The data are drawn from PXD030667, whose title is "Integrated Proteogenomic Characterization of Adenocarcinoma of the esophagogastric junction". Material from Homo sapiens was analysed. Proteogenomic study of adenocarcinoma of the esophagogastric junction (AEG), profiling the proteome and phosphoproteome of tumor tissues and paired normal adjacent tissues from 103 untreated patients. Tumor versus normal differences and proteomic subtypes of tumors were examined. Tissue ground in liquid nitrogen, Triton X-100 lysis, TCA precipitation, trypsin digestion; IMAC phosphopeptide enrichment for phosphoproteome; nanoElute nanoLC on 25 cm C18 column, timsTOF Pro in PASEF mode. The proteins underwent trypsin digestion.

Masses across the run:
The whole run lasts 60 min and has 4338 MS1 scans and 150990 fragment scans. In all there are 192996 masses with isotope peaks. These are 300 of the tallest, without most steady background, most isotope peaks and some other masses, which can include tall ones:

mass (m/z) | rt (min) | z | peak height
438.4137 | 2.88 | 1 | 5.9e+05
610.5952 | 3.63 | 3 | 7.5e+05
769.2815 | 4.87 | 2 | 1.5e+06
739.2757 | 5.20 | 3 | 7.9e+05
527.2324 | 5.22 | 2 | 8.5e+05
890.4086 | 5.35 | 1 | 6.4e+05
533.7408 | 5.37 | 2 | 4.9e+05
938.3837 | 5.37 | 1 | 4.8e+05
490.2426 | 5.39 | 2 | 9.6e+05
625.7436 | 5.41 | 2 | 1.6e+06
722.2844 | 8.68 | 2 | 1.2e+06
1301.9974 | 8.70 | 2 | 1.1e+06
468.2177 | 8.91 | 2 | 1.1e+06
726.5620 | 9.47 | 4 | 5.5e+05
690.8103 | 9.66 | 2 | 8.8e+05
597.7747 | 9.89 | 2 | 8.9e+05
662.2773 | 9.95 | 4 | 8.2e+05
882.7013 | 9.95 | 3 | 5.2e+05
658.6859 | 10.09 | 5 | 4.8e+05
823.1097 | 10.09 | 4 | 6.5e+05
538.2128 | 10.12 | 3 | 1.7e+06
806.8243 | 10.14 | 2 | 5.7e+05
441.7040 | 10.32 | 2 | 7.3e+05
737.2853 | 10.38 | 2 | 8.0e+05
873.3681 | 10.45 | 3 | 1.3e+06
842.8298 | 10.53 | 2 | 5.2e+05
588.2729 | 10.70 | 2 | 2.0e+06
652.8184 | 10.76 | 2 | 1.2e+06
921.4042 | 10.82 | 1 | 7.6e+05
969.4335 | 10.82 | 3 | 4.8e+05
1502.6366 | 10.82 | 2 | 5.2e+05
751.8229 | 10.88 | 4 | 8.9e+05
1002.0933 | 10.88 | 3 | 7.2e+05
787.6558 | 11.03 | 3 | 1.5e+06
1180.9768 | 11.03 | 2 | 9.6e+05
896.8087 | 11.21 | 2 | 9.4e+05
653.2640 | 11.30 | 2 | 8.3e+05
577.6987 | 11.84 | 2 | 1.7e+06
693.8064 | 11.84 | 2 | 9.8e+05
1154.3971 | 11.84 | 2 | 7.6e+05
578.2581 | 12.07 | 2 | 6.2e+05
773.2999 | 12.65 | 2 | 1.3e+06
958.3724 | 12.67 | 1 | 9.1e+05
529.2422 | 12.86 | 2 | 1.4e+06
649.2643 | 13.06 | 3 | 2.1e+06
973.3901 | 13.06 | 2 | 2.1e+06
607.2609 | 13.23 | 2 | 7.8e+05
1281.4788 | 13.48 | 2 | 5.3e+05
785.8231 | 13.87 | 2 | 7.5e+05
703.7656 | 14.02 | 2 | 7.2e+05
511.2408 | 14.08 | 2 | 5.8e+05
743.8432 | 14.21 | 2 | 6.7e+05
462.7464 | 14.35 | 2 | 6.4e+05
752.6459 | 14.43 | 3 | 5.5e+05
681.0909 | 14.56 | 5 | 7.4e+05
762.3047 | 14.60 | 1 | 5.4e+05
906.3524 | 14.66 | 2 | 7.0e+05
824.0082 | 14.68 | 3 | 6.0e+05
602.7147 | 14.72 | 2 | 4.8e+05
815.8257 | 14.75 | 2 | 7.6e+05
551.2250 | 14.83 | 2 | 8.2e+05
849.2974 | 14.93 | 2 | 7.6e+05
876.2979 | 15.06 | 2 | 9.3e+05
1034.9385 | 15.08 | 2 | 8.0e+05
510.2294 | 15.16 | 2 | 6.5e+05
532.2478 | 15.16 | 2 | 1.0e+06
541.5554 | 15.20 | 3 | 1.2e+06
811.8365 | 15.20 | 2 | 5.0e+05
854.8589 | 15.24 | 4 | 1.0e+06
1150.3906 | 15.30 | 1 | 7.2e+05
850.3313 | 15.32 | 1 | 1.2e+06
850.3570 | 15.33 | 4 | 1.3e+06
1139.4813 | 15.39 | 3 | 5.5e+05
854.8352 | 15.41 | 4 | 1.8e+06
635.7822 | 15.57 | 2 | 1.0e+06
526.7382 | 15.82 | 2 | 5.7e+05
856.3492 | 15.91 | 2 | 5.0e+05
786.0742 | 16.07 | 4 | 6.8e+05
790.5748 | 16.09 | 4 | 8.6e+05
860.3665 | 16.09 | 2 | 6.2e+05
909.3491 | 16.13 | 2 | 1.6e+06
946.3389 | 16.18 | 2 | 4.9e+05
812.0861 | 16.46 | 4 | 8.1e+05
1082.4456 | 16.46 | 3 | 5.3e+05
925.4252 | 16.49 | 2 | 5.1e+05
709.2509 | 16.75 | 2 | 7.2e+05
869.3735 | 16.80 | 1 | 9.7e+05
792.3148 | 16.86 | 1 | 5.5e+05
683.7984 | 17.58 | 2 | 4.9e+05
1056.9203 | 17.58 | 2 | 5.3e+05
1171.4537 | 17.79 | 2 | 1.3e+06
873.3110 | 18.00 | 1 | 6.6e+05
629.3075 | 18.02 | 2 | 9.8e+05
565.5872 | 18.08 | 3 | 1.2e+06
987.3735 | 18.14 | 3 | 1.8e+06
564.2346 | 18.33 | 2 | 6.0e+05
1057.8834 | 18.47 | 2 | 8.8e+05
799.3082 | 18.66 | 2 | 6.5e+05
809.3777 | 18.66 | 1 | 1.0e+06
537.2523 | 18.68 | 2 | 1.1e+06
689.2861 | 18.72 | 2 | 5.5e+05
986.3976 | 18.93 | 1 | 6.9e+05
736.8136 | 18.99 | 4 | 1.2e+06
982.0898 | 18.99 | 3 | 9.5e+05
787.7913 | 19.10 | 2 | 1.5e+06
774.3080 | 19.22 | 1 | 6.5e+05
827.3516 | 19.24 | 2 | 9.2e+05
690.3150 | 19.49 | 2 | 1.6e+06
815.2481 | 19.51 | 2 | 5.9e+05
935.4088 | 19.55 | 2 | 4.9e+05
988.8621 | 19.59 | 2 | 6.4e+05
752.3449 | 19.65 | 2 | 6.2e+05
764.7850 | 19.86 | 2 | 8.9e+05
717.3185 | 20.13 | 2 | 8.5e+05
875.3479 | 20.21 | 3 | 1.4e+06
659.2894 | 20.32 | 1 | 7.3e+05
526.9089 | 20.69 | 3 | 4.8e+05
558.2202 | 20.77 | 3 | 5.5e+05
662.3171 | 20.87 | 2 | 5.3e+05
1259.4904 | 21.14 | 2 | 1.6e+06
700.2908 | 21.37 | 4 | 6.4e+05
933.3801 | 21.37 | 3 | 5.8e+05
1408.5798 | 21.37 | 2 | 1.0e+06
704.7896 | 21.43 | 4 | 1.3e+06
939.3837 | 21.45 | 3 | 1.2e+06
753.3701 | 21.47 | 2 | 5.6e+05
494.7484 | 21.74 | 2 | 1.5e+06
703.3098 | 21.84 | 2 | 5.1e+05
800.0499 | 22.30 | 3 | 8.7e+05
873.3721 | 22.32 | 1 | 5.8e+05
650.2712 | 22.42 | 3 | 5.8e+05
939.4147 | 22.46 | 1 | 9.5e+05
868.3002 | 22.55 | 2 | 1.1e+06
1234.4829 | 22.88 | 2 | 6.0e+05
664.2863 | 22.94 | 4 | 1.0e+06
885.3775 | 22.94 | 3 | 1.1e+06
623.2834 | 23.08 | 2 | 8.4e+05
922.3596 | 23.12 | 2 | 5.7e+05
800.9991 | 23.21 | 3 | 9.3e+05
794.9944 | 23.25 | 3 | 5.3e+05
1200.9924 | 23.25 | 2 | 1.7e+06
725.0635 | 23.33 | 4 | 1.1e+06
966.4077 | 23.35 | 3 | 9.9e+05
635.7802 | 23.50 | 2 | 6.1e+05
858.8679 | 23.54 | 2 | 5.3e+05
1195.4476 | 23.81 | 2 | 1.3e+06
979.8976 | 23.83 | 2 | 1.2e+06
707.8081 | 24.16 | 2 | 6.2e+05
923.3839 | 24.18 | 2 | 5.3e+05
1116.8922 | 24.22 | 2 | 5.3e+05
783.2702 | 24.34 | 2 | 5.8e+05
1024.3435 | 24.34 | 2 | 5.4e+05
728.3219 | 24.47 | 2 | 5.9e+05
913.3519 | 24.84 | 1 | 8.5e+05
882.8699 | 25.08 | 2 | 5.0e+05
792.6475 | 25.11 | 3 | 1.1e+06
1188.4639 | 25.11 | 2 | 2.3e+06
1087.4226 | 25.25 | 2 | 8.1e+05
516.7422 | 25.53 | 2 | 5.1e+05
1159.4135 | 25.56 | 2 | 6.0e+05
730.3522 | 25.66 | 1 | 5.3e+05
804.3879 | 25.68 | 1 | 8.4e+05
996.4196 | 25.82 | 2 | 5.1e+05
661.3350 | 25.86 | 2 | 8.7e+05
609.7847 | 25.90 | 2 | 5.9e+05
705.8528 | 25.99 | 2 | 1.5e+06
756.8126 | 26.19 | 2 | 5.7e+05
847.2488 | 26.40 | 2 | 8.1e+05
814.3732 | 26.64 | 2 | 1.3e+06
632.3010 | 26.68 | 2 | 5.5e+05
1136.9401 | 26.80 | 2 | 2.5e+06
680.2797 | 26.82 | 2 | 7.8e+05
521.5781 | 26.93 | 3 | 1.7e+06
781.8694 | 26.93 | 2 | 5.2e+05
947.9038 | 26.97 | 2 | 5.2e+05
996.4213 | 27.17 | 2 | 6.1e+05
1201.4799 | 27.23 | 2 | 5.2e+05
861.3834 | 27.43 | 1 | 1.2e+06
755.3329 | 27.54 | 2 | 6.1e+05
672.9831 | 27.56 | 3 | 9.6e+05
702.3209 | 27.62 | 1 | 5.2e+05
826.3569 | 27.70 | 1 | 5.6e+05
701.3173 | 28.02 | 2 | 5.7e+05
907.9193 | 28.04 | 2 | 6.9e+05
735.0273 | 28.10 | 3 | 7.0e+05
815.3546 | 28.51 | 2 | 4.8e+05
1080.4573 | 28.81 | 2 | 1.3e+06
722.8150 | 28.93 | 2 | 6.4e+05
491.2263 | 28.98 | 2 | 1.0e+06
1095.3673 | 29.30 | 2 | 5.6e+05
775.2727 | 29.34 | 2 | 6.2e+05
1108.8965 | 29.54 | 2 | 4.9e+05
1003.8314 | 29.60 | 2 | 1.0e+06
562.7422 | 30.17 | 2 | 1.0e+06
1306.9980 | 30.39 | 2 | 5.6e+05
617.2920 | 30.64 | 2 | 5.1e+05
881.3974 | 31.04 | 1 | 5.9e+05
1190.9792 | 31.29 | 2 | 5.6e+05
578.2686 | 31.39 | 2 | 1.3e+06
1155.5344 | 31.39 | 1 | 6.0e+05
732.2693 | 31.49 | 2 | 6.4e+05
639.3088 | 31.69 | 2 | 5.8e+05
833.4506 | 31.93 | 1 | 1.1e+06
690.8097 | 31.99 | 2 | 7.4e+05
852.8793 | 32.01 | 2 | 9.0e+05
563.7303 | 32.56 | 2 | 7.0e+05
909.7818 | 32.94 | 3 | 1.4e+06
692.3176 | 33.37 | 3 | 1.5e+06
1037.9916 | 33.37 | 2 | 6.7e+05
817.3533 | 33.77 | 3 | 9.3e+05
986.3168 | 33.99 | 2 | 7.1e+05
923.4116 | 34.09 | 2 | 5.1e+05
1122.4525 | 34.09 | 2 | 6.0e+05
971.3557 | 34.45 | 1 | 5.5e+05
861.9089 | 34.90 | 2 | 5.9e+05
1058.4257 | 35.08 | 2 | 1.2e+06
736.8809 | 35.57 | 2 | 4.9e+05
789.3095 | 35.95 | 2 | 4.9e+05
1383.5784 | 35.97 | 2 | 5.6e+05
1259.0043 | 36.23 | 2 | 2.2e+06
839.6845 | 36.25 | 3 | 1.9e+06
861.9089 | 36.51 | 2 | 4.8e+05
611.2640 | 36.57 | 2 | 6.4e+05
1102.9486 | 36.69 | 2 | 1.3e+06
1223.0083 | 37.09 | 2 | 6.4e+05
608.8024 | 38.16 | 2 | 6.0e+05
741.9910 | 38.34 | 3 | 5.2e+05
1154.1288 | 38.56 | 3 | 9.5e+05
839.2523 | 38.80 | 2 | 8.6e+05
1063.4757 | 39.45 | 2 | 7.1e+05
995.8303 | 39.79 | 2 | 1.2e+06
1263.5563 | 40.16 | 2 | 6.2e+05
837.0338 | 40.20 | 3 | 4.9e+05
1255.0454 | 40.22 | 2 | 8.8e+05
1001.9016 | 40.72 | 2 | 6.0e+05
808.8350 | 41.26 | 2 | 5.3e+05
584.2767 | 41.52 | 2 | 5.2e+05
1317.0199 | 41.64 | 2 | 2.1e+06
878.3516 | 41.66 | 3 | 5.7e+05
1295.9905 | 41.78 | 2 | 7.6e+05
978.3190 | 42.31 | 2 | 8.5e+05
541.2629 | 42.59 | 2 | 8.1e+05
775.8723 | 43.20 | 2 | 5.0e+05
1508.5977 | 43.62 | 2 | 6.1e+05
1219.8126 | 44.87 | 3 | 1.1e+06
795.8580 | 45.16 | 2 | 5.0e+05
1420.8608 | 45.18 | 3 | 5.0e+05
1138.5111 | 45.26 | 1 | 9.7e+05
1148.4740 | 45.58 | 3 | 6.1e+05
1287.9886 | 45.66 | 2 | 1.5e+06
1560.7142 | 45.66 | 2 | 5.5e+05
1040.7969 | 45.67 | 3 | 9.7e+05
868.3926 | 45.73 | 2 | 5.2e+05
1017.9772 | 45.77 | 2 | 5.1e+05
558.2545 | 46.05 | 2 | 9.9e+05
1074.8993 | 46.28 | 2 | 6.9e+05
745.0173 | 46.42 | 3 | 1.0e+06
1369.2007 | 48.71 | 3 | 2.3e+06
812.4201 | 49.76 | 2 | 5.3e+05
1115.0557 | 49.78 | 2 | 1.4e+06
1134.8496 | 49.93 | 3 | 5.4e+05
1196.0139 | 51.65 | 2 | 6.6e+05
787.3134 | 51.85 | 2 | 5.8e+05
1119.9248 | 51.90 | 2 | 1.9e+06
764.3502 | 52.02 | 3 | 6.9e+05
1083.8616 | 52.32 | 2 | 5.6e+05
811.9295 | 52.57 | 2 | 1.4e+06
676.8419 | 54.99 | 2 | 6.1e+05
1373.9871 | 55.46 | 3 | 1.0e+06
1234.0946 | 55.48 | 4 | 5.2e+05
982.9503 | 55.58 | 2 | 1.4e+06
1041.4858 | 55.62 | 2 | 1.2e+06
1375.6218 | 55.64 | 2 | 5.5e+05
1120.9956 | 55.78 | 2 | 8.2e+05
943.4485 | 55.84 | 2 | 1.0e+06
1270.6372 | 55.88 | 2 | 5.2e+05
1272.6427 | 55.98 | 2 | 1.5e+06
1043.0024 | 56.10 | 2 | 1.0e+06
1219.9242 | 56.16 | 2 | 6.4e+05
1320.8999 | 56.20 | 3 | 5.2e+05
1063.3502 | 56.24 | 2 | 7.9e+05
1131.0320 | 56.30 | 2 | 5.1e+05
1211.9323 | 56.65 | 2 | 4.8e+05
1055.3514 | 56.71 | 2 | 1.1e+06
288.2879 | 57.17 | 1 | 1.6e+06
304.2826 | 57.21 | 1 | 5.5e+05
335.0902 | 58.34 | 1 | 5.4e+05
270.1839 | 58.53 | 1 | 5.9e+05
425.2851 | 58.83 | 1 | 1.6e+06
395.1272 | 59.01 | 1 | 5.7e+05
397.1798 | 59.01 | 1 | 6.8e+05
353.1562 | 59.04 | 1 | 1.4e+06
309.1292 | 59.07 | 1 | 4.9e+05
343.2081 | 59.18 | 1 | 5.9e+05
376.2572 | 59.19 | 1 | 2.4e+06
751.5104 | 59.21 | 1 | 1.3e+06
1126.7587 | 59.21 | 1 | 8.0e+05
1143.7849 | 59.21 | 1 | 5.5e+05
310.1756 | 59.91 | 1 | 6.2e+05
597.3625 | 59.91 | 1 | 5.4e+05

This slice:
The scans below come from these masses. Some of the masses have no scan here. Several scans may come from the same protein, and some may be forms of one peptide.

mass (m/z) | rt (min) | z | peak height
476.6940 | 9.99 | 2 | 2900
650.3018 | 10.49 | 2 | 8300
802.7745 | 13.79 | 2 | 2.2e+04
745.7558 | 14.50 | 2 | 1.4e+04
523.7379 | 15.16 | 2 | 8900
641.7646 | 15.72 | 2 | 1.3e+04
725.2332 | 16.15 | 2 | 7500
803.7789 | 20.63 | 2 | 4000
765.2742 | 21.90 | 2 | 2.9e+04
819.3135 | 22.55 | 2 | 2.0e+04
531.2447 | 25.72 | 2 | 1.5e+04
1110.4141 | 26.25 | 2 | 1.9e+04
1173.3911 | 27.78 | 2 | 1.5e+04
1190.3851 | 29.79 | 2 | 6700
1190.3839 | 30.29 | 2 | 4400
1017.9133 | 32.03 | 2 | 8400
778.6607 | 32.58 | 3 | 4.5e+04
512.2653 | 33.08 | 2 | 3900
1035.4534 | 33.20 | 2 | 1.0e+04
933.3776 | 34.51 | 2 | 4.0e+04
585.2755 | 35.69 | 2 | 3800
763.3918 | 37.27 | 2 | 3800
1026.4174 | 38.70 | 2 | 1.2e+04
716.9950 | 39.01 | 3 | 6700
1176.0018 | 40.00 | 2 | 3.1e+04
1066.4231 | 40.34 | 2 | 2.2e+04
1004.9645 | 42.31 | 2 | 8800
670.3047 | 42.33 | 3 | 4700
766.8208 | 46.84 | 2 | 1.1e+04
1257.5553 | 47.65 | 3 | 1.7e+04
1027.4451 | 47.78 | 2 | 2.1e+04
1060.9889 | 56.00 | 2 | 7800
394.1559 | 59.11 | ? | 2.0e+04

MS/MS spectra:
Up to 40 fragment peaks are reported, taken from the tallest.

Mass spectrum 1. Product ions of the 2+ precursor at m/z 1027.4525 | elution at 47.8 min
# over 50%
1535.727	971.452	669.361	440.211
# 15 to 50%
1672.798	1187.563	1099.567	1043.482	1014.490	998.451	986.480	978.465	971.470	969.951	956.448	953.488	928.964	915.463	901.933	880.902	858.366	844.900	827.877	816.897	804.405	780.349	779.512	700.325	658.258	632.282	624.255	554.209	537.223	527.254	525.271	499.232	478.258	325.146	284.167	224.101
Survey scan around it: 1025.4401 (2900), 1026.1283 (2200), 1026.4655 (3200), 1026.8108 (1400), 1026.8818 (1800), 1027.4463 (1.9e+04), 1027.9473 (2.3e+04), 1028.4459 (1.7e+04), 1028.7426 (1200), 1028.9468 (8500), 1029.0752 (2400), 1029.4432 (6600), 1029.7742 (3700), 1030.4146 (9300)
Fragment matches: no assignments
Candidate: no reliable match

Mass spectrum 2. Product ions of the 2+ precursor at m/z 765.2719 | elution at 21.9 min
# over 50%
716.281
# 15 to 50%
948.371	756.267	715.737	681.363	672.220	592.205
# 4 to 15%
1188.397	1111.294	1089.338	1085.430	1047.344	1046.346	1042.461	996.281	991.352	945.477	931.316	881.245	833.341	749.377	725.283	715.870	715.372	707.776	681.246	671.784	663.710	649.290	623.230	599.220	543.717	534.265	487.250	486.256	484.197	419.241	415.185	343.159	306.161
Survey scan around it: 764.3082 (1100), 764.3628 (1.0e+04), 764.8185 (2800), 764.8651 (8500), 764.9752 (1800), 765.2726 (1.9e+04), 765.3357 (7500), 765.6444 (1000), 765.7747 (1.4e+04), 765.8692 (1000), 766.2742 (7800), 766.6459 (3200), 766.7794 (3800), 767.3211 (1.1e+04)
Fragment matches:
y(2): 306.161
y(3): 419.241
y(4): 534.265
y(5): 649.290
y(7): 931.316
y(8): 1046.346
y(9)^2+: 592.205
y(10)^2+: 672.220
y(11)^2+: 715.737
b(4): 484.197
b(5): 599.220
b(7): 881.245
b(8): 996.281
b(9): 1111.294
y(7)-H3PO4: 833.341
y(8)-H3PO4: 948.371
y(9)-H3PO4: 1085.430
y(10)-H3PO4^2+: 623.230
y(10)-NH3^2+: 663.710
prec-H3PO4^2+: 716.281
prec-H2O^2+: 756.267
y(8) isotope: 1047.344
Candidate: VSC(cam)HDS(ph)DDDIMR
Estimated probability: 99%
Protein: Nucleolar protein 8 (NOL8, Q76FK4)

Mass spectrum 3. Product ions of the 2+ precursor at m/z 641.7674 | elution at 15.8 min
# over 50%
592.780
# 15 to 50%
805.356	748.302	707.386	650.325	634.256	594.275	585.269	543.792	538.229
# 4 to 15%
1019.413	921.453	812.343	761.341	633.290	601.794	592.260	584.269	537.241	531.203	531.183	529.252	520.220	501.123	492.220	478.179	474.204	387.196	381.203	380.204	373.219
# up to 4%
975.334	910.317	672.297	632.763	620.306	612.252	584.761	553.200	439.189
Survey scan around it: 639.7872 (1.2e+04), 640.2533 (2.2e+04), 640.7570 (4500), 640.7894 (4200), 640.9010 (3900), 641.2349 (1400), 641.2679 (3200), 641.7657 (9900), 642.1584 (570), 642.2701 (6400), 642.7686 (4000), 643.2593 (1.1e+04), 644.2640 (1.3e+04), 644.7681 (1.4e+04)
Fragment matches:
y(3): 373.219
y(7): 805.356
b(4): 478.179
b(8): 910.317
y(7)-H3PO4: 707.386
b(4)-H3PO4: 380.204
b(8)-H3PO4: 812.343
prec-H3PO4^2+: 592.780
prec-H2O^2+: 632.763
Candidate: RGPS(ph)PPAS(ph)PTR
Estimated probability: 90%
Protein: Serine/threonine-protein kinase N3 (PKN3, Q6P5Z2)

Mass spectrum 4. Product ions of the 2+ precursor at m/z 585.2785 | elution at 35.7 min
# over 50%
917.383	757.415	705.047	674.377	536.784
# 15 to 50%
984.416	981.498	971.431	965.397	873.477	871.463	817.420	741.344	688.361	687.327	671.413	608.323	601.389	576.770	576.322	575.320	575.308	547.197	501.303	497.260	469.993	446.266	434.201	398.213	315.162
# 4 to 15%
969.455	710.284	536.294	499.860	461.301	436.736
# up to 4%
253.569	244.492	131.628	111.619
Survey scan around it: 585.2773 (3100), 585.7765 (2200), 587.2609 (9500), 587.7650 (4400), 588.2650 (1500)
Fragment matches:
y(4): 446.266
y(5): 575.320
y(6): 674.377
y(8): 969.455
b(3): 315.162
y(7)-H3PO4: 757.415
y(8)-H3PO4: 871.463
b(5)-H3PO4: 497.260
prec-H3PO4^2+: 536.294
prec-NH3^2+: 576.770
Candidate: TVNT(ph)VESLAR
Estimated probability: 99%
Protein: OTU domain-containing protein 7A (OTUD7A, Q8TE49)

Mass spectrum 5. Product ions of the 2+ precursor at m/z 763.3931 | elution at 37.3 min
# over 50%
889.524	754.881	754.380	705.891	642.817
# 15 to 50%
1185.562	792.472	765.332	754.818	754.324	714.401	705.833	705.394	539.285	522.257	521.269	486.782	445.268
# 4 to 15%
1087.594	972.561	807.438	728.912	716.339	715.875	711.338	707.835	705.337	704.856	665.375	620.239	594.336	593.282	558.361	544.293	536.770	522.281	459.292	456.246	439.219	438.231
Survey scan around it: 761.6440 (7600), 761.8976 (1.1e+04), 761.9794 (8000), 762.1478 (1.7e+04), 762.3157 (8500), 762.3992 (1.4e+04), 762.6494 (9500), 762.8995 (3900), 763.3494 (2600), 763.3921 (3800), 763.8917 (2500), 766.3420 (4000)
Fragment matches:
y(5): 459.292
y(6): 558.361
y(8): 792.472
y(9): 889.524
y(9)^2+: 445.268
y(11): 1185.562
y(11)^2+: 593.282
y(12)^2+: 642.817
b(4): 456.246
y(10)-H3PO4: 972.561
y(10)-H3PO4^2+: 486.782
y(11)-H3PO4: 1087.594
y(11)-H3PO4^2+: 544.293
b(4)-H2O: 438.231
b(4)-NH3: 439.219
b(5)-H3PO4: 539.285
b(5)-NH3: 620.239
prec-H3PO4^2+: 714.401
prec-H2O^2+: 754.380
prec-NH3^2+: 754.881
Candidate: QIVDT(ph)PPHVAAGLK
Estimated probability: 99%
Protein: Splicing factor 45 (RBM17, Q96I25)

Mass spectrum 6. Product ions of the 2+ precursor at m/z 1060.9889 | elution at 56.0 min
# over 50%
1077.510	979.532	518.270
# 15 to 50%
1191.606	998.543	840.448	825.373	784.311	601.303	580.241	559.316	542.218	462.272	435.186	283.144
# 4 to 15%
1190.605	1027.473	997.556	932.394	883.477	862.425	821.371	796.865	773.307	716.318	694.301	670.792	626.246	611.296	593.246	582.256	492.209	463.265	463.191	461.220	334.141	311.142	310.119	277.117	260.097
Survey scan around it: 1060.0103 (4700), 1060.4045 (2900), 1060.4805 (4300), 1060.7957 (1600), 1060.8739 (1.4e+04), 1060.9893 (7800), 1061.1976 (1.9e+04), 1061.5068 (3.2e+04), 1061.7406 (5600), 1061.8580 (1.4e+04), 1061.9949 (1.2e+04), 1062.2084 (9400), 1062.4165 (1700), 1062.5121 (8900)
Fragment matches:
y(5): 518.270
y(10): 1077.510
y(11): 1190.605
b(2): 311.142
b(5): 626.246
b(6): 773.307
y(6)-H3PO4: 601.303
y(10)-H3PO4: 979.532
a(2): 283.144
internal FE: 277.117
internal FEG: 334.141
internal GEFT: 435.186
y(11) isotope: 1191.606
Candidate: YFEGEFTGLPPALT(ph)PPAPH
Estimated probability: 90%
Protein: Serine/threonine-protein kinase N3 (PKN3, Q6P5Z2)

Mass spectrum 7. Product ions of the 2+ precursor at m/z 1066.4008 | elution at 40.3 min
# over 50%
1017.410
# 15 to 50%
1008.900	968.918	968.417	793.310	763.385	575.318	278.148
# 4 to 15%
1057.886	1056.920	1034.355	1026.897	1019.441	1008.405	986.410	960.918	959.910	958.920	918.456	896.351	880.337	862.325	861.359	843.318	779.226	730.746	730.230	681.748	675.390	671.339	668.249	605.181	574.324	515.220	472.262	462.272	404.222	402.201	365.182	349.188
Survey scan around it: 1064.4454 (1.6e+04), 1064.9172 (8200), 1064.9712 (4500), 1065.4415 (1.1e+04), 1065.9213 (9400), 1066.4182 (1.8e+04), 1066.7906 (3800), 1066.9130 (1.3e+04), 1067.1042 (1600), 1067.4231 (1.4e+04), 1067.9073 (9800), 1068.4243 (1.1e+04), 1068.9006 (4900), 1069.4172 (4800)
Fragment matches:
y(2): 278.148
y(3): 349.188
y(4): 462.272
b(4): 515.220
b(6): 793.310
b(12)^2+: 779.226
b(7)-H3PO4: 862.325
b(12)-H3PO4^2+: 730.230
b(14)-H3PO4^2+: 843.318
prec-H3PO4^2+: 1017.410
prec-NH3^2+: 1057.886
Candidate: NDREYDS(ph)GDT(ph)DEIIAMK
Estimated probability: 90%
Protein: Nucleolar protein 8 (NOL8, Q76FK4)

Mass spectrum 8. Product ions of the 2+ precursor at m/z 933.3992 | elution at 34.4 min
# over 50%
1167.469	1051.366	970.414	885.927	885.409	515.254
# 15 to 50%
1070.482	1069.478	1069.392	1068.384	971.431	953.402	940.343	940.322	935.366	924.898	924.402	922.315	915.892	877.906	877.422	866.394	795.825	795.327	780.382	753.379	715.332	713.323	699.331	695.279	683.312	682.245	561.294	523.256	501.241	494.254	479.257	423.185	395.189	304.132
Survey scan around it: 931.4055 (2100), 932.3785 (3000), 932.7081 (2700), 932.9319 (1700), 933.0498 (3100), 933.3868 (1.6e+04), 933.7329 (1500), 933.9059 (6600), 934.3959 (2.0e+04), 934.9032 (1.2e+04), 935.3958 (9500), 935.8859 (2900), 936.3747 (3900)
Fragment matches:
y(5): 515.254
y(6): 682.245
y(8): 940.343
y(9): 1068.384
y(10): 1167.469
y(14)^2+: 795.327
b(6): 699.331
y(7)-H3PO4: 713.323
y(8)-H2O: 922.315
y(9)-H3PO4: 970.414
y(9)-NH3: 1051.366
y(10)-H3PO4: 1069.478
b(7)-H2O: 780.382
prec-H2O^2+: 924.402
prec-NH3^2+: 924.898
internal TGTY: 423.185
y(14)^2+ isotope: 795.825
Candidate: YLTGTYVQEES(ph)PEGGR
Estimated probability: 90%
Protein: Arf-GAP with GTPase, ANK repeat and PH domain-containing protein 1 (AGAP1, Q9UPQ3) (or a close relative)

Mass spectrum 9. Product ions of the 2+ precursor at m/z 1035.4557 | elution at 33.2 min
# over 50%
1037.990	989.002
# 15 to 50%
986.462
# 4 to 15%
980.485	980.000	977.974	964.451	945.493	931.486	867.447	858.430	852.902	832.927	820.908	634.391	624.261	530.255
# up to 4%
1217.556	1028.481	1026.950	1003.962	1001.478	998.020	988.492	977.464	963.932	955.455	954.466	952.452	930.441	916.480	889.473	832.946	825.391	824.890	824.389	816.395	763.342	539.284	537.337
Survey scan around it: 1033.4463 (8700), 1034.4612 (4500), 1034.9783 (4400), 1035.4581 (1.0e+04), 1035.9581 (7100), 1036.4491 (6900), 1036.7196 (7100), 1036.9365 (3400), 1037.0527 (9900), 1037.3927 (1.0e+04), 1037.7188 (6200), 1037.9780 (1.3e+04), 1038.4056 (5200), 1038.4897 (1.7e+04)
Fragment matches:
y(8): 816.395
y(9): 930.441
y(10): 1001.478
Candidate: S(ph)PTGPSNSFLANM(ox)GGTVAHK via the M+1 peak
Estimated probability: 35%
Competing matches: SPTGPSNS(ph)FLANM(ox)GGTVAHK via the M+1 peak (10%); SPTGPSN(deam)S(ph)FLANM(ox)GGTVAHK (5%)
Protein: Splicing factor 45 (RBM17, Q96I25), if the peptide is right

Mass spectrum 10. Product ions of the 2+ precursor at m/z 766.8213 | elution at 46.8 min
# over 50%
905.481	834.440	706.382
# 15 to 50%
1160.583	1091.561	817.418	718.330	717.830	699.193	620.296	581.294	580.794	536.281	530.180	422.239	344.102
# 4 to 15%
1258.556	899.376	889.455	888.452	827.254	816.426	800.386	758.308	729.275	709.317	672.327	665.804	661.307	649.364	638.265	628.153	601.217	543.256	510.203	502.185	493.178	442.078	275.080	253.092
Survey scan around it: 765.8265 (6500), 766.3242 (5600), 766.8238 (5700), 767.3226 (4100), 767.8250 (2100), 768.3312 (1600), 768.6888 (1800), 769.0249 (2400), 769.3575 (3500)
Fragment matches:
y(3): 422.239
y(4): 536.281
y(5): 649.364
y(6): 706.382
y(7): 834.440
y(8): 905.481
y(9): 1091.561
y(10): 1258.556
b(2): 275.080
b(3): 442.078
b(4): 628.153
b(5): 699.193
b(6): 827.254
y(7)-NH3: 817.418
y(8)-NH3: 888.452
y(10)-H3PO4: 1160.583
y(10)-H3PO4^2+: 580.794
b(3)-H3PO4: 344.102
b(4)-H3PO4: 530.180
b(5)-H3PO4: 601.217
b(6)-H3PO4: 729.275
b(8)-H3PO4: 899.376
prec-H3PO4^2+: 717.830
prec-NH3^2+: 758.308
y(10)-H3PO4^2+ isotope: 581.294
prec-H3PO4^2+ isotope: 718.330
Candidate: NC(cam)S(ph)WAQGLNFQK
Estimated probability: 99%
Protein: Leptin receptor (LEPR, P48357)

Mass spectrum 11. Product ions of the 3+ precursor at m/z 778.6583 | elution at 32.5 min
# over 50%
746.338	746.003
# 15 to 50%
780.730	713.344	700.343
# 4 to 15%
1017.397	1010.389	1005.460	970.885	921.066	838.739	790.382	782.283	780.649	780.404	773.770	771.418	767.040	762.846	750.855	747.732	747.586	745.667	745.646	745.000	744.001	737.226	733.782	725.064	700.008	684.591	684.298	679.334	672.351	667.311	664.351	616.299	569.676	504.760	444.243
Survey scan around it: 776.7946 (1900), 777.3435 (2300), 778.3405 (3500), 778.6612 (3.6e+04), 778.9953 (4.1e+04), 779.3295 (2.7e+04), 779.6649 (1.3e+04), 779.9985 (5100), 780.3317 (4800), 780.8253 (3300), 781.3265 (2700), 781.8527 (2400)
Fragment matches: no assignments
Candidate: no confident match

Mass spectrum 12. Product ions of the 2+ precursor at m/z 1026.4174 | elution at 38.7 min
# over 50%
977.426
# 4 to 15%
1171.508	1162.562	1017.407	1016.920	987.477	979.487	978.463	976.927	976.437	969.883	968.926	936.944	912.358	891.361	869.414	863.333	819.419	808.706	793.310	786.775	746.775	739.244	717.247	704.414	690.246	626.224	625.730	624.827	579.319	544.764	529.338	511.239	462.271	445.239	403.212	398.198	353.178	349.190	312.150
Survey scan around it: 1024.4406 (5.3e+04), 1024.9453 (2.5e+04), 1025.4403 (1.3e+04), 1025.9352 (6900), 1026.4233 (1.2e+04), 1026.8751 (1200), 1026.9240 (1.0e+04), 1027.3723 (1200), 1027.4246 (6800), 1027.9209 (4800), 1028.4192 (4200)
Against scan 7, this peptide measures about 79.97 Da lighter. The peaks in common include that scan's b(6), y(3) and y(4). Moved by the same mass, divided by the ion's charge: that scan's b(12)^2+ to 739.244.
Fragment matches:
y(3): 349.190
y(4): 462.271
y(6): 704.414
y(7): 819.419
b(6): 793.310
b(12)^2+: 739.244
b(11)-H3PO4^2+: 625.730
b(12)-H3PO4^2+: 690.246
b(13)-H2O^2+: 786.775
prec-H3PO4^2+: 977.426
prec-H2O^2+: 1017.407
Candidate: NDREYDS(ph)GDTDEIIAMK
Estimated probability: 65%
Competing matches: NDREYDSGDT(ph)DEIIAMK (25%)
These differ only in where the modification sits.
Protein: Nucleolar protein 8 (NOL8, Q76FK4)

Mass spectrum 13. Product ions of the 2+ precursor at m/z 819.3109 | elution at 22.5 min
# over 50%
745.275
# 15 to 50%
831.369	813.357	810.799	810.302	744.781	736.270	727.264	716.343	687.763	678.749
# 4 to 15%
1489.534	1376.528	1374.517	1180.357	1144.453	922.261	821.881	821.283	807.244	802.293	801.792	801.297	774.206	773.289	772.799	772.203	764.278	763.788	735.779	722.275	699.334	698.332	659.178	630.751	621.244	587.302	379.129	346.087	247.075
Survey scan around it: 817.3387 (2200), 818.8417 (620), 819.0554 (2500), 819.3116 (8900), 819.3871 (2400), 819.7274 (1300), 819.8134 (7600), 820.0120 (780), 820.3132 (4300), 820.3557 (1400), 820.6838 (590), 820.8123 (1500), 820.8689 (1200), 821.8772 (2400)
Fragment matches:
y(3): 379.129
y(7): 807.244
y(8): 922.261
y(10): 1180.357
b(5): 587.302
b(6): 716.343
b(7): 831.369
b(10): 1144.453
b(12): 1374.517
b(12)^2+: 687.763
b(13)^2+: 744.781
y(2)-NH3: 247.075
b(6)-H2O: 698.332
b(7)-H2O: 813.357
b(11)-H2O^2+: 621.244
b(12)-H2O^2+: 678.749
b(13)-H2O^2+: 735.779
b(13)-NH3^2+: 736.270
prec-H2O^2+: 810.302
prec-NH3^2+: 810.799
internal DDD: 346.087
Candidate: ESLKEEDES(-h2o)DDDNM
Estimated probability: 60%
Competing matches: ESLKEEDESD(-h2o)DDNM (10%); ESLKEEDE(-h2o)SDDDNM (10%)
These differ only in where the modification sits.
Protein: Proteasome subunit alpha type-3 (PSMA3, P25788)

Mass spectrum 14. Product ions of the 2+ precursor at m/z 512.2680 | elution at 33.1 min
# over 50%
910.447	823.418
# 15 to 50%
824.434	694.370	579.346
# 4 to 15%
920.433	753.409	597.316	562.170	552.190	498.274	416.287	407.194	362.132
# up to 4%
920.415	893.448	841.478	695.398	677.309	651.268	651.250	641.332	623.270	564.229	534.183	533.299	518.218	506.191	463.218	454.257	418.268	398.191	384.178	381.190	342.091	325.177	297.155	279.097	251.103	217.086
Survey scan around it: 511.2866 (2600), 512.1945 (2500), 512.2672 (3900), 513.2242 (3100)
Fragment matches:
y(4): 416.287
y(5): 579.346
y(6): 694.370
y(7): 823.418
y(8): 910.447
internal DY-CO: 251.103
internal DY: 279.097
Candidate: LSEDYGVLK
Estimated probability: 95%
Protein: Peroxiredoxin-2 (PRDX2, P32119)

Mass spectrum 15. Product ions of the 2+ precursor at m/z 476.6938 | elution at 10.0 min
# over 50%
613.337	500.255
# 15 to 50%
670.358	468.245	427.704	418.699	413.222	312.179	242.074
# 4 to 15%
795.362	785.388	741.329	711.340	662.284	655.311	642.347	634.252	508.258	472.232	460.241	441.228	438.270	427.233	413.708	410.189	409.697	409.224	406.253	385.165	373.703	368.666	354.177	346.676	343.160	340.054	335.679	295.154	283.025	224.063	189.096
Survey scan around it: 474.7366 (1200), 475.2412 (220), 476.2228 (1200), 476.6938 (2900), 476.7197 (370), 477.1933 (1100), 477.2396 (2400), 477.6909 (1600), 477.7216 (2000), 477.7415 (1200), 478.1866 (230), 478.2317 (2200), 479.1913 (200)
Fragment matches:
y(2): 312.179
y(3): 413.222
y(4): 500.255
y(5): 613.337
y(6): 670.358
y(6)^2+: 335.679
y(7): 785.388
b(3): 340.054
y(2)-NH3: 295.154
b(3)-H3PO4: 242.074
prec-H3PO4^2+: 427.704
Candidate: S(ph)DGLSTHR
Estimated probability: 99%
Protein: Transcription factor RFX3 (RFX3, P48380)

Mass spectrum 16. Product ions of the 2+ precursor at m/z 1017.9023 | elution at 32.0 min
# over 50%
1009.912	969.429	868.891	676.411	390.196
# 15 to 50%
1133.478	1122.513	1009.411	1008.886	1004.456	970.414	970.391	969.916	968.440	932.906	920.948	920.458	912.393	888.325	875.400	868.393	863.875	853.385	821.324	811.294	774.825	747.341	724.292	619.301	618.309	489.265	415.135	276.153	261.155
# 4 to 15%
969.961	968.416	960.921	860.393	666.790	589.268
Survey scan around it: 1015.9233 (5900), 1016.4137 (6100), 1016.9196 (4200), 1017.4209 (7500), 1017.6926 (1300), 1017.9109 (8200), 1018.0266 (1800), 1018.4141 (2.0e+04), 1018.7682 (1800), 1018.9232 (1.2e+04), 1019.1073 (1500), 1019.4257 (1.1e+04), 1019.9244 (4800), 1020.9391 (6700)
Fragment matches:
y(2): 276.153
y(4): 489.265
y(5): 618.309
y(6): 747.341
y(7): 875.400
y(8): 1004.456
y(9): 1133.478
b(2): 261.155
b(3): 390.196
prec-H2O^2+: 1008.886
prec-NH3^2+: 1009.411
Candidate: FLETDS(ph)EEEQEEVNEK
Estimated probability: 65%
Competing matches: FLET(ph)DSEEEQEEVNEK (35%)
These differ only in where the modification sits.
Protein: Nucleolar protein 8 (NOL8, Q76FK4)

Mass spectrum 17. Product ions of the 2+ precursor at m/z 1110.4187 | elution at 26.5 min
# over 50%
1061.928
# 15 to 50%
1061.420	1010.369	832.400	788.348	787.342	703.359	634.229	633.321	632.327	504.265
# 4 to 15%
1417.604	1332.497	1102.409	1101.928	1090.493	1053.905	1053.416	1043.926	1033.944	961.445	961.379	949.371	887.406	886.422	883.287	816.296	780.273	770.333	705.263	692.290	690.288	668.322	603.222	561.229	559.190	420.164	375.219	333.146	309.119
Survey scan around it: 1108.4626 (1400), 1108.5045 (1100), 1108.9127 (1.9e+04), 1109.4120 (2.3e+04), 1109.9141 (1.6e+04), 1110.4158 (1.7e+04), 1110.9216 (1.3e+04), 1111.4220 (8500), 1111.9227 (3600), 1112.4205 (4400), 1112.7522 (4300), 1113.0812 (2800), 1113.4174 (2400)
Fragment matches:
y(3): 375.219
y(4): 504.265
y(5): 632.327
y(6): 703.359
y(7): 832.400
y(8): 961.445
y(9): 1090.493
y(18)^2+: 1010.369
b(7): 634.229
b(8): 705.263
y(12)-H3PO4: 1417.604
y(18)-H3PO4^2+: 961.379
b(6)-H2O: 559.190
b(9)-H2O: 816.296
prec-H3PO4^2+: 1061.420
Candidate: AESSDSGAES(ph)EEEEAQEEVK
Estimated probability: 95%
Protein: Acyl-CoA-binding domain-containing protein 5 (ACBD5, Q5T8D3)

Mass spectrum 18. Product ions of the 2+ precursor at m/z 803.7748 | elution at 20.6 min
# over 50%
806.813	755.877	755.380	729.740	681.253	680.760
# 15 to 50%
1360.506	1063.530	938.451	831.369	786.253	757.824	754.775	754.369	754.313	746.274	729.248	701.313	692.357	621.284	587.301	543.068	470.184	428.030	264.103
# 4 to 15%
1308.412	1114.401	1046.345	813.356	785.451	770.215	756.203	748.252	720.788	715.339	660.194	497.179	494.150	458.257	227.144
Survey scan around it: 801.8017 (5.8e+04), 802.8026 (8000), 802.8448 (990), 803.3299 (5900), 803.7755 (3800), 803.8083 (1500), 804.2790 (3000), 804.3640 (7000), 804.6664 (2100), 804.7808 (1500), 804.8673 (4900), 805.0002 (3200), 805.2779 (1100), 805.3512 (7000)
Fragment matches:
y(2): 264.103
y(4): 494.150
b(4): 458.257
b(5): 587.301
b(7): 831.369
b(12)^2+: 729.248
b(7)-H2O: 813.356
Candidate: SLKEEDES(ph)DDDNM
Estimated probability: 90%
Protein: Proteasome subunit alpha type-3 (PSMA3, P25788)

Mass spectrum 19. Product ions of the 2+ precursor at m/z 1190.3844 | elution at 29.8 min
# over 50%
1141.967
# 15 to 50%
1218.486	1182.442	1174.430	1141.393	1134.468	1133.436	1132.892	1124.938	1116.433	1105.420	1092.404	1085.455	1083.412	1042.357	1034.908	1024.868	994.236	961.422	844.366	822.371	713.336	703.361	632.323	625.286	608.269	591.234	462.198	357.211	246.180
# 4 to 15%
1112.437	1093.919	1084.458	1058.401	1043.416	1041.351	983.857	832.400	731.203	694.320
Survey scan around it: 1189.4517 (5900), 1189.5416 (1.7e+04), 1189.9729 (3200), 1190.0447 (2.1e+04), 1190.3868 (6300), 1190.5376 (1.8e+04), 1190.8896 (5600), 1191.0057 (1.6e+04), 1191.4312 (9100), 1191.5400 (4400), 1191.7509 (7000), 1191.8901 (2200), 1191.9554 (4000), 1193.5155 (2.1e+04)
Fragment matches:
y(2): 246.180
y(5): 632.323
y(6): 703.361
y(7): 832.400
b(9): 994.236
y(3)-H2O: 357.211
y(18)-H3PO4^2+: 1041.351
prec-H3PO4^2+: 1141.393
Candidate: AESS(ph)DS(ph)GAES(ph)EEEEAQEEVK
Estimated probability: 35%
Competing matches: AES(ph)S(ph)DSGAES(ph)EEEEAQEEVK (25%); AES(ph)SDS(ph)GAES(ph)EEEEAQEEVK (20%)
These differ only in where the modification sits.
Protein: Acyl-CoA-binding domain-containing protein 5 (ACBD5, Q5T8D3), if the peptide is right

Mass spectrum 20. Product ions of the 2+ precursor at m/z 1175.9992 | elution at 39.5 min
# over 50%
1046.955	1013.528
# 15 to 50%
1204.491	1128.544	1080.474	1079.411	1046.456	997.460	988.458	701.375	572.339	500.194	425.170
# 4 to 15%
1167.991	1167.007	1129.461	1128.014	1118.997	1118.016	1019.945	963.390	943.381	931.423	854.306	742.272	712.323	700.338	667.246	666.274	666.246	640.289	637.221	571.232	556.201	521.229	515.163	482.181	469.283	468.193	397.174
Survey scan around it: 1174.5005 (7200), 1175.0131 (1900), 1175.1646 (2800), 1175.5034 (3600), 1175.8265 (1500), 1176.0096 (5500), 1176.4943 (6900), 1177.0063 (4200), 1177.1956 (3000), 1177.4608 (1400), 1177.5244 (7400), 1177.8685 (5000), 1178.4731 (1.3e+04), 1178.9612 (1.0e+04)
Fragment matches: no assignments
Candidate: no peptide assigned

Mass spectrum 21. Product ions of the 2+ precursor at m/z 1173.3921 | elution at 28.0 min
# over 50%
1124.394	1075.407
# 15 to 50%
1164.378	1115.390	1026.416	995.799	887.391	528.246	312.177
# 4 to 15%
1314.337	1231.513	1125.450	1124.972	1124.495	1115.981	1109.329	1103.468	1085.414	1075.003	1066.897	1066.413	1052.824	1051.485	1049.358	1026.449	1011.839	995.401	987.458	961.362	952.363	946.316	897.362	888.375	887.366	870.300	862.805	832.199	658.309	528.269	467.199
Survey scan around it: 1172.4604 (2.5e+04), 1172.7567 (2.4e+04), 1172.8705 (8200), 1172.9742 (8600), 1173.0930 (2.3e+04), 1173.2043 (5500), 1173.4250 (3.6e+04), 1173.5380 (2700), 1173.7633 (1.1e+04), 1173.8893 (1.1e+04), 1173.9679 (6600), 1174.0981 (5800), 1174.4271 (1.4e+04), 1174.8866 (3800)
Fragment matches:
y(2): 312.177
y(4): 528.246
y(7): 887.391
y(16)^2+: 1052.824
y(14)-H3PO4^2+: 862.805
y(15)-H3PO4^2+: 946.316
prec-H3PO4^2+: 1124.394
prec-H2O^2+: 1164.378
Candidate: LQDS(ph)S(ph)S(ph)EEEDVTEETDHR
Estimated probability: 40%
Competing matches: LQDS(ph)S(ph)SEEEDVT(ph)EETDHR (10%); LQDS(ph)SS(ph)EEEDVT(ph)EETDHR (10%)
These differ only in where the modification sits.
Protein: Nucleolar protein 8 (NOL8, Q76FK4), if the peptide is right

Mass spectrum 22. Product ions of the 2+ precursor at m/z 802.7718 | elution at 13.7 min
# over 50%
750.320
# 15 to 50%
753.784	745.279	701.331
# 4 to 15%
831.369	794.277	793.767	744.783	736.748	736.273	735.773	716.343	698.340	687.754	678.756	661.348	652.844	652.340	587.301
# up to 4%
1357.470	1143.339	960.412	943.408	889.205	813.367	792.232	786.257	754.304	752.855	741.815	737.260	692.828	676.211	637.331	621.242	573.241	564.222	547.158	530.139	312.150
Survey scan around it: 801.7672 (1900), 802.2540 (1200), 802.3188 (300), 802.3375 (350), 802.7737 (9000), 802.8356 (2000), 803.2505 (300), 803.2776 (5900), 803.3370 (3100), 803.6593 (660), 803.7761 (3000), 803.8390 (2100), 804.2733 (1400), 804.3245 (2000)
Fragment matches:
y(7): 889.205
b(5): 587.301
b(6): 716.343
b(7): 831.369
b(8): 960.412
b(11): 1357.470
b(12)^2+: 736.748
y(5)-H3PO4: 547.158
b(3)-H2O: 312.150
b(6)-H2O: 698.340
b(7)-H2O: 813.367
b(12)-H3PO4^2+: 687.754
prec-H3PO4^2+: 753.784
prec-H2O^2+: 793.767
Candidate: ESLKEEDES(ph)DDDN
Estimated probability: 99%
Protein: Proteasome subunit alpha type-3 (PSMA3, P25788)

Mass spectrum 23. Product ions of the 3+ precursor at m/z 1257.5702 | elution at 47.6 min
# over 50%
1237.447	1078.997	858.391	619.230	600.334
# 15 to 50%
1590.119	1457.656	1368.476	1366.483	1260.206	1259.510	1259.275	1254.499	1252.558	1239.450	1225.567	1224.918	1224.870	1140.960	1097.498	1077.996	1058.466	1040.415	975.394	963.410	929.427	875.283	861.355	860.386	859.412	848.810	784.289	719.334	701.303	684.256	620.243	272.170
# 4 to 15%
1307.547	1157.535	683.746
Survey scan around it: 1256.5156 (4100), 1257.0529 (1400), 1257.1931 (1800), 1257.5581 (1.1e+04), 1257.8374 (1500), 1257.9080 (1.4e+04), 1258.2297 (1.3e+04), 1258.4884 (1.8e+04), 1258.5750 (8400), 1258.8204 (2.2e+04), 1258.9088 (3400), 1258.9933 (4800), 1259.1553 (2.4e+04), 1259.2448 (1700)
Fragment matches:
y(2): 272.170
y(8): 858.391
y(9): 929.427
y(10): 1058.466
y(11): 1157.535
y(21)^2+: 1077.996
Candidate: GPPNS(ph)PDLKLSDSDIPGSSEESPQVVEAPGTESDPR
Estimated probability: 45%
Competing matches: GPPNSPDLKLS(ph)DSDIPGSSEESPQVVEAPGTESDPR (5%); GPPNSPDLKLSDS(ph)DIPGSSEESPQVVEAPGTESDPR (5%)
These differ only in where the modification sits.
Protein: Rho guanine nucleotide exchange factor 18 (ARHGEF18, Q6ZSZ5), if the peptide is right

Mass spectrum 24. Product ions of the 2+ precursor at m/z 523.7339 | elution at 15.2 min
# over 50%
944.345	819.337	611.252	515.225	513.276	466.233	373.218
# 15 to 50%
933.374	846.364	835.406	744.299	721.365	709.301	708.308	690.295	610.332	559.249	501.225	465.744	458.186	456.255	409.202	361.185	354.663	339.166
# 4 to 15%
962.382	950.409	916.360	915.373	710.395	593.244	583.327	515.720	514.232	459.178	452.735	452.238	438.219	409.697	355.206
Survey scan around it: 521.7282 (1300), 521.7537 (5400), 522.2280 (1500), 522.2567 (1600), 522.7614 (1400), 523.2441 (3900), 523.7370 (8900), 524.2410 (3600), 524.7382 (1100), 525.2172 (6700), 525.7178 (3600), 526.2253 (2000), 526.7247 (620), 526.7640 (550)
Fragment matches:
y(3): 373.218
y(5): 611.252
y(6): 708.308
y(6)^2+: 354.663
b(4): 339.166
y(3)-H2O: 355.206
y(5)-H3PO4: 513.276
y(5)-H2O: 593.244
y(6)-H3PO4: 610.332
y(6)-H2O: 690.295
prec-NH3^2+: 515.225
Candidate: GPSPPAS(ph)PTR
Estimated probability: 90%
Protein: Serine/threonine-protein kinase N3 (PKN3, Q6P5Z2)

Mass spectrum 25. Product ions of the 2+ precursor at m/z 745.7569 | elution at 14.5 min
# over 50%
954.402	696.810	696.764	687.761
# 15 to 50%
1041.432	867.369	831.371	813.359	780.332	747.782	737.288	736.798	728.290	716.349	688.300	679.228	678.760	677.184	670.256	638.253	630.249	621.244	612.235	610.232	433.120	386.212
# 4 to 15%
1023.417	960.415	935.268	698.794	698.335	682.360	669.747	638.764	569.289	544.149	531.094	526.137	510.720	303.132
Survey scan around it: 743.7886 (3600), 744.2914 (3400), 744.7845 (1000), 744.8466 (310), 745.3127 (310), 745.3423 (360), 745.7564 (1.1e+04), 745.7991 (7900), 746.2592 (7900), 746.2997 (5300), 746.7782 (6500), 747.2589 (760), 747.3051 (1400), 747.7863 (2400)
Compared with scan 22, this peptide measures about 114.03 Da lighter. Shared peaks include that scan's b(6), b(7) and b(8).
Fragment matches:
y(4): 531.094
b(6): 716.349
b(7): 831.371
b(8): 960.415
b(11)^2+: 679.228
y(4)-H3PO4: 433.120
y(6)-H3PO4: 677.184
y(8)-H3PO4: 935.268
b(5)-H2O: 569.289
b(6)-H2O: 698.335
b(7)-H2O: 813.359
b(11)-H3PO4^2+: 630.249
prec-H3PO4^2+: 696.764
Candidate: ESLKEEDES(ph)DDD
Estimated probability: 90%
Protein: Proteasome subunit alpha type-3 (PSMA3, P25788)

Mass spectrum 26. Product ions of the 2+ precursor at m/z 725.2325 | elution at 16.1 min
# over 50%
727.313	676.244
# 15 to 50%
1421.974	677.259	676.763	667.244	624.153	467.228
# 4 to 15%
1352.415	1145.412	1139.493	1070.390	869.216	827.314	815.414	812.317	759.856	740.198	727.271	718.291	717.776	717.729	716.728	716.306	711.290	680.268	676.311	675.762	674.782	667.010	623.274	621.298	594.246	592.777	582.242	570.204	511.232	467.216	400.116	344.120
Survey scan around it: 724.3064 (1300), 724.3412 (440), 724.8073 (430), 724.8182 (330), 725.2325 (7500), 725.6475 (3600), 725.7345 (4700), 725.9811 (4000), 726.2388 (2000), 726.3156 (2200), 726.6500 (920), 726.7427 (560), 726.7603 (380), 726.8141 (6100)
Fragment matches:
y(3): 467.228
y(4): 582.242
y(5): 711.290
y(8): 1070.390
y(10): 1352.415
b(5): 624.153
y(9)-H3PO4^2+: 570.204
prec-H3PO4^2+: 676.244
prec-NH3^2+: 716.728
Candidate: PDS(ph)DEDEDYER
Estimated probability: 99%
Protein: Splicing factor 45 (RBM17, Q96I25)

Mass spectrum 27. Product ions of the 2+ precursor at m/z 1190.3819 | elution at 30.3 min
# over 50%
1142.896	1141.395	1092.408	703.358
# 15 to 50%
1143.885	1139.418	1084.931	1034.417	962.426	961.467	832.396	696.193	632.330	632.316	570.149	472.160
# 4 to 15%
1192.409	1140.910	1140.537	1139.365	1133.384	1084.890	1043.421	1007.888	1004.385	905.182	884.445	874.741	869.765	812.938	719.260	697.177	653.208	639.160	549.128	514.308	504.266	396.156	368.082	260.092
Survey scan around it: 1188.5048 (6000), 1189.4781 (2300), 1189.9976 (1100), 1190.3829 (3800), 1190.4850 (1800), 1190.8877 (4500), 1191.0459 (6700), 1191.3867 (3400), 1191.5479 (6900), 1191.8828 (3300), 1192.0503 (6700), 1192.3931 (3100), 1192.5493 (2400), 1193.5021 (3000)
Fragment matches:
y(4): 504.266
y(5): 632.330
y(6): 703.358
y(7): 832.396
b(3): 368.082
b(5): 570.149
b(5)-H3PO4: 472.160
b(6)-H3PO4: 639.160
b(7)-H3PO4: 696.193
prec-H3PO4^2+: 1141.395
Candidate: AES(ph)SDS(ph)GAES(ph)EEEEAQEEVK
Estimated probability: 50%
Competing matches: AESS(ph)DS(ph)GAES(ph)EEEEAQEEVK (30%); AES(ph)S(ph)DSGAES(ph)EEEEAQEEVK (5%)
These differ only in where the modification sits.
Protein: Acyl-CoA-binding domain-containing protein 5 (ACBD5, Q5T8D3)

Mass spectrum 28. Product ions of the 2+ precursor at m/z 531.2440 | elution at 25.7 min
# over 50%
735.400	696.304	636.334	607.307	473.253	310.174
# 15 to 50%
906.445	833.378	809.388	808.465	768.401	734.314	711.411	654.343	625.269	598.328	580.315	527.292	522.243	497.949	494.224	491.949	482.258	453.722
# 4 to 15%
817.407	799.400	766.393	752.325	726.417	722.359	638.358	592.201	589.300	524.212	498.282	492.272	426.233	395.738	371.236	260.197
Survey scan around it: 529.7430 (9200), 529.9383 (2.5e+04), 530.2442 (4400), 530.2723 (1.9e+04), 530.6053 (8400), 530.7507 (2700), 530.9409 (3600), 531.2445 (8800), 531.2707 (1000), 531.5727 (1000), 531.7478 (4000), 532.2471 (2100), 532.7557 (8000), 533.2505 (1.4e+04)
Fragment matches:
y(2): 310.174
y(4): 592.201
y(6): 833.378
b(6): 752.325
y(4)-H3PO4: 494.224
y(5)-H3PO4: 607.307
y(6)-H3PO4: 735.400
b(6)-H3PO4: 654.343
b(6)-H2O: 734.314
b(7)-H3PO4: 817.407
prec-H3PO4^2+: 482.258
prec-H2O^2+: 522.243
internal KLS(ph)D: 524.212
Candidate: EVKLS(ph)DYK
Estimated probability: 99%
Protein: Peroxiredoxin-2 (PRDX2, P32119)

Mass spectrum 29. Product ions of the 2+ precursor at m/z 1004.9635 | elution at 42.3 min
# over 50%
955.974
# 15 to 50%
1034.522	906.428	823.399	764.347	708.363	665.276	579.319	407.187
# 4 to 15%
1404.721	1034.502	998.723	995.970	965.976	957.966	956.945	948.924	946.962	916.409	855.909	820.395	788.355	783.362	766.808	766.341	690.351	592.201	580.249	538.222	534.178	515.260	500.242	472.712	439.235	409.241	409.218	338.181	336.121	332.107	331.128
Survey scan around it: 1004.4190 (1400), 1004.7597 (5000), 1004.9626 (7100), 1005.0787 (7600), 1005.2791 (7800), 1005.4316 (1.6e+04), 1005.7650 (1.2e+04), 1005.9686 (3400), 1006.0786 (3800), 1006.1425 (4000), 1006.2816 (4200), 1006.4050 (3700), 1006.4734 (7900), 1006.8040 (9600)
Fragment matches:
y(2): 338.181
y(3): 409.218
y(5): 579.319
y(6): 708.363
y(7): 823.399
b(6): 665.276
b(7): 764.347
y(6)-H2O: 690.351
y(8)-H3PO4: 906.428
y(9)-H3PO4: 1034.522
y(15)-H3PO4^2+: 855.909
prec-H3PO4^2+: 955.974
prec-H2O^2+: 995.970
internal SED: 332.107
internal LKT(ph)D: 538.222
Candidate: LSEDYGVLKT(ph)DEGIAYR
Estimated probability: 99%
Protein: Peroxiredoxin-2 (PRDX2, P32119)

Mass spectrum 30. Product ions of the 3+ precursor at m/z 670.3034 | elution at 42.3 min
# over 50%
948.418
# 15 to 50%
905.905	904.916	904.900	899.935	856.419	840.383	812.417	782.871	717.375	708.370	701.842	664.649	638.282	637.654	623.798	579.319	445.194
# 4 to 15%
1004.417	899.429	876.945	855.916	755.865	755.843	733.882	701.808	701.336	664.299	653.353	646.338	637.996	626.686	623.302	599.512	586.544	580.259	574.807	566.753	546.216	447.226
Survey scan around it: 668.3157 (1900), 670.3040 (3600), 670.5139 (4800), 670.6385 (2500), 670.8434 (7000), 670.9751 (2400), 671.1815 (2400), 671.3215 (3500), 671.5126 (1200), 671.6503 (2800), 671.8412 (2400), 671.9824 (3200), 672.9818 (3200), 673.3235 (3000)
Fragment matches:
y(5): 579.319
y(6): 708.370
y(8): 1004.417
y(9)^2+: 566.753
y(10)^2+: 623.302
y(12)^2+: 701.336
y(13)^2+: 782.871
y(14)^2+: 840.383
y(15)^2+: 904.916
y(16)^2+: 948.418
b(4): 445.194
y(13)-H3PO4^2+: 733.882
y(15)-H3PO4^2+: 855.916
y(16)-H3PO4^2+: 899.429
prec-H3PO4^3+: 637.654
prec-H2O^3+: 664.299
prec-NH3^3+: 664.649
y(10)^2+ isotope: 623.798
Candidate: LSEDYGVLKT(ph)DEGIAYR
Estimated probability: 99%
Protein: Peroxiredoxin-2 (PRDX2, P32119)

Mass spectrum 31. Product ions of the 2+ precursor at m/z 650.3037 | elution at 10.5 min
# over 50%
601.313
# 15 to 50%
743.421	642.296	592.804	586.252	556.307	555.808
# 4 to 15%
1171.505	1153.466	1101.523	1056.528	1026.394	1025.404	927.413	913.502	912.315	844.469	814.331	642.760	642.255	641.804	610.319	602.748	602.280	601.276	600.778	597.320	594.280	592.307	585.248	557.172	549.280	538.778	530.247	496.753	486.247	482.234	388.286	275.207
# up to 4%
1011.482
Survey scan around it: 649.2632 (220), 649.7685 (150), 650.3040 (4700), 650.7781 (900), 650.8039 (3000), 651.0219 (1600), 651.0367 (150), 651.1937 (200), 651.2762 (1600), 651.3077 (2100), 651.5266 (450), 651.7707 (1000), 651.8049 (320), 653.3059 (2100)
Fragment matches:
y(2): 275.207
y(3): 388.286
y(6): 743.421
y(7): 844.469
y(8): 1011.482
y(9): 1171.505
y(9)^2+: 586.252
b(4): 557.172
b(7): 912.315
b(8): 1025.404
y(8)-H3PO4: 913.502
b(7)-H3PO4: 814.331
b(8)-H3PO4: 927.413
prec-H3PO4^2+: 601.313
prec-NH3^2+: 641.804
internal PEEIK: 597.320
Candidate: KC(cam)S(ph)TPEEIKK
Estimated probability: 90%
Competing matches: KC(cam)ST(ph)PEEIKK (5%)
These differ only in where the modification sits.
Protein: Destrin (DSTN, P60981)

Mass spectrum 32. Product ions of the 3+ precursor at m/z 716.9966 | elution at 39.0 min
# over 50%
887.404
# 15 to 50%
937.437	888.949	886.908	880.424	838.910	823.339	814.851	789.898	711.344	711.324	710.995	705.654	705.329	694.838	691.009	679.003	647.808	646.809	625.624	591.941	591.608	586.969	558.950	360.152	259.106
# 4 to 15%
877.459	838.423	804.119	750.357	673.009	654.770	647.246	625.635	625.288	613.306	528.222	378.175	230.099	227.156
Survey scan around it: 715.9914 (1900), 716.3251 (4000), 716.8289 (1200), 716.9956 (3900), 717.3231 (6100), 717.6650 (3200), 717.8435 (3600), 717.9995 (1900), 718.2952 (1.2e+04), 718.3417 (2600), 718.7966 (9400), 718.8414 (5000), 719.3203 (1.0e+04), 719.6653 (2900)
Fragment matches:
y(15)^2+: 886.908
y(15)^3+: 591.608
y(16)^2+: 937.437
y(16)^3+: 625.288
y(8)-H3PO4: 877.459
b(2)-NH3: 259.106
b(3)-NH3: 360.152
b(11)-NH3^2+: 647.808
b(14)-H2O^2+: 823.339
prec-H2O^3+: 710.995
prec-NH3^3+: 711.324
y(15)^3+ isotope: 591.941
y(16)^3+ isotope: 625.624
Candidate: QFTPC(cam)QLLADHANS(ph)PNKK
Estimated probability: 60%
Protein: Trifunctional enzyme subunit alpha, mitochondrial (HADHA, P40939), if the peptide is right

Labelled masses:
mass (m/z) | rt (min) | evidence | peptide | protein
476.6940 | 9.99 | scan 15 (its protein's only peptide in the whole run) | S(ph)DGLSTHR | RFX3 (rests on one peptide)
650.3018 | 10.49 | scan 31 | KC(cam)S(ph)TPEEIKK (site uncertain) | DSTN
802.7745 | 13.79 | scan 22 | ESLKEEDES(ph)DDDN | PSMA3
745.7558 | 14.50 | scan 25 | ESLKEEDES(ph)DDD | PSMA3
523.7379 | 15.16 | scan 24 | GPSPPAS(ph)PTR | PKN3
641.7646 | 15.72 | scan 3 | RGPS(ph)PPAS(ph)PTR | PKN3
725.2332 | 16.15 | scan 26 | PDS(ph)DEDEDYER | RBM17
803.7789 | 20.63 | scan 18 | SLKEEDES(ph)DDDNM | PSMA3
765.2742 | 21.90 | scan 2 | VSC(cam)HDS(ph)DDDIMR | NOL8
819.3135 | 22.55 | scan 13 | ESLKEEDES(-h2o)DDDNM (site uncertain) | PSMA3
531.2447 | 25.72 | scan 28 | EVKLS(ph)DYK | PRDX2
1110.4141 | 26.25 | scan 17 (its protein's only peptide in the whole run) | AESSDSGAES(ph)EEEEAQEEVK | ACBD5 (rests on one peptide)
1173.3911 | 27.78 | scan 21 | LQDS(ph)S(ph)S(ph)EEEDVTEETDHR (only a guess) | NOL8, if the peptide is right
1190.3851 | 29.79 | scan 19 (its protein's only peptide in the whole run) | AESS(ph)DS(ph)GAES(ph)EEEEAQEEVK (only a guess) | ACBD5, if the peptide is right (rests on one peptide)
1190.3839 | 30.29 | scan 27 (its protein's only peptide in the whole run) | AES(ph)SDS(ph)GAES(ph)EEEEAQEEVK (site uncertain) | ACBD5 (rests on one peptide)
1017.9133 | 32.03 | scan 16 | FLETDS(ph)EEEQEEVNEK (site uncertain) | NOL8
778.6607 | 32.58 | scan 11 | unlabelled | -
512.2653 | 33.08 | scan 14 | LSEDYGVLK | PRDX2
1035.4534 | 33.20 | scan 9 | S(ph)PTGPSNSFLANM(ox)GGTVAHK via the M+1 peak (only a guess) | RBM17, if the peptide is right
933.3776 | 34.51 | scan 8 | YLTGTYVQEES(ph)PEGGR | AGAP1 (or a close relative)
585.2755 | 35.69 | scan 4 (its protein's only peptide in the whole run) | TVNT(ph)VESLAR | OTUD7A (rests on one peptide)
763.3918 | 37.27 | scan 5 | QIVDT(ph)PPHVAAGLK | RBM17
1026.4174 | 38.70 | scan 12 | NDREYDS(ph)GDTDEIIAMK (site uncertain) | NOL8
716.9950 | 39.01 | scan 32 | QFTPC(cam)QLLADHANS(ph)PNKK (uncertain) | HADHA, if the peptide is right
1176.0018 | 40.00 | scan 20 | unlabelled | -
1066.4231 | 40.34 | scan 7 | NDREYDS(ph)GDT(ph)DEIIAMK | NOL8
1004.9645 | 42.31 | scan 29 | LSEDYGVLKT(ph)DEGIAYR | PRDX2
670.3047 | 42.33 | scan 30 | LSEDYGVLKT(ph)DEGIAYR | PRDX2
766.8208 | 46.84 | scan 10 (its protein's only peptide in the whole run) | NC(cam)S(ph)WAQGLNFQK | LEPR (rests on one peptide)
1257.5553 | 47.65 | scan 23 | GPPNS(ph)PDLKLSDSDIPGSSEESPQVVEAPGTESDPR (only a guess) | ARHGEF18, if the peptide is right
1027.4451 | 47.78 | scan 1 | unlabelled | -
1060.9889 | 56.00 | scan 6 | YFEGEFTGLPPALT(ph)PPAPH | PKN3
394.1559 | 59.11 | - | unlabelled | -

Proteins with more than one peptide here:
- Scans 2, 7, 12 and 16: 3 peptides of Nucleolar protein 8 (NOL8, Q76FK4). These scans cover residues 360-388 and 885-900 of its 1167 residues. Scan 21 may belong here too.
- Scans 3, 6 and 24: 3 peptides of Serine/threonine-protein kinase N3 (PKN3, Q6P5Z2). These scans cover residues 541-551 and 847-865 of its 889 residues.
- Scans 5 and 26: 2 peptides of Splicing factor 45 (RBM17, Q96I25). These scans cover residues 67-80 and 153-163 of its 401 residues. Scan 9 may belong here too.
- Scans 13, 18, 22 and 25: 4 peptides of Proteasome subunit alpha type-3 (PSMA3, P25788). These scans cover residues 242-255 of its 255 residues.
- Scans 14, 28, 29 and 30: 3 peptides of Peroxiredoxin-2 (PRDX2, P32119). These scans cover residues 27-34 and 111-127 of its 198 residues.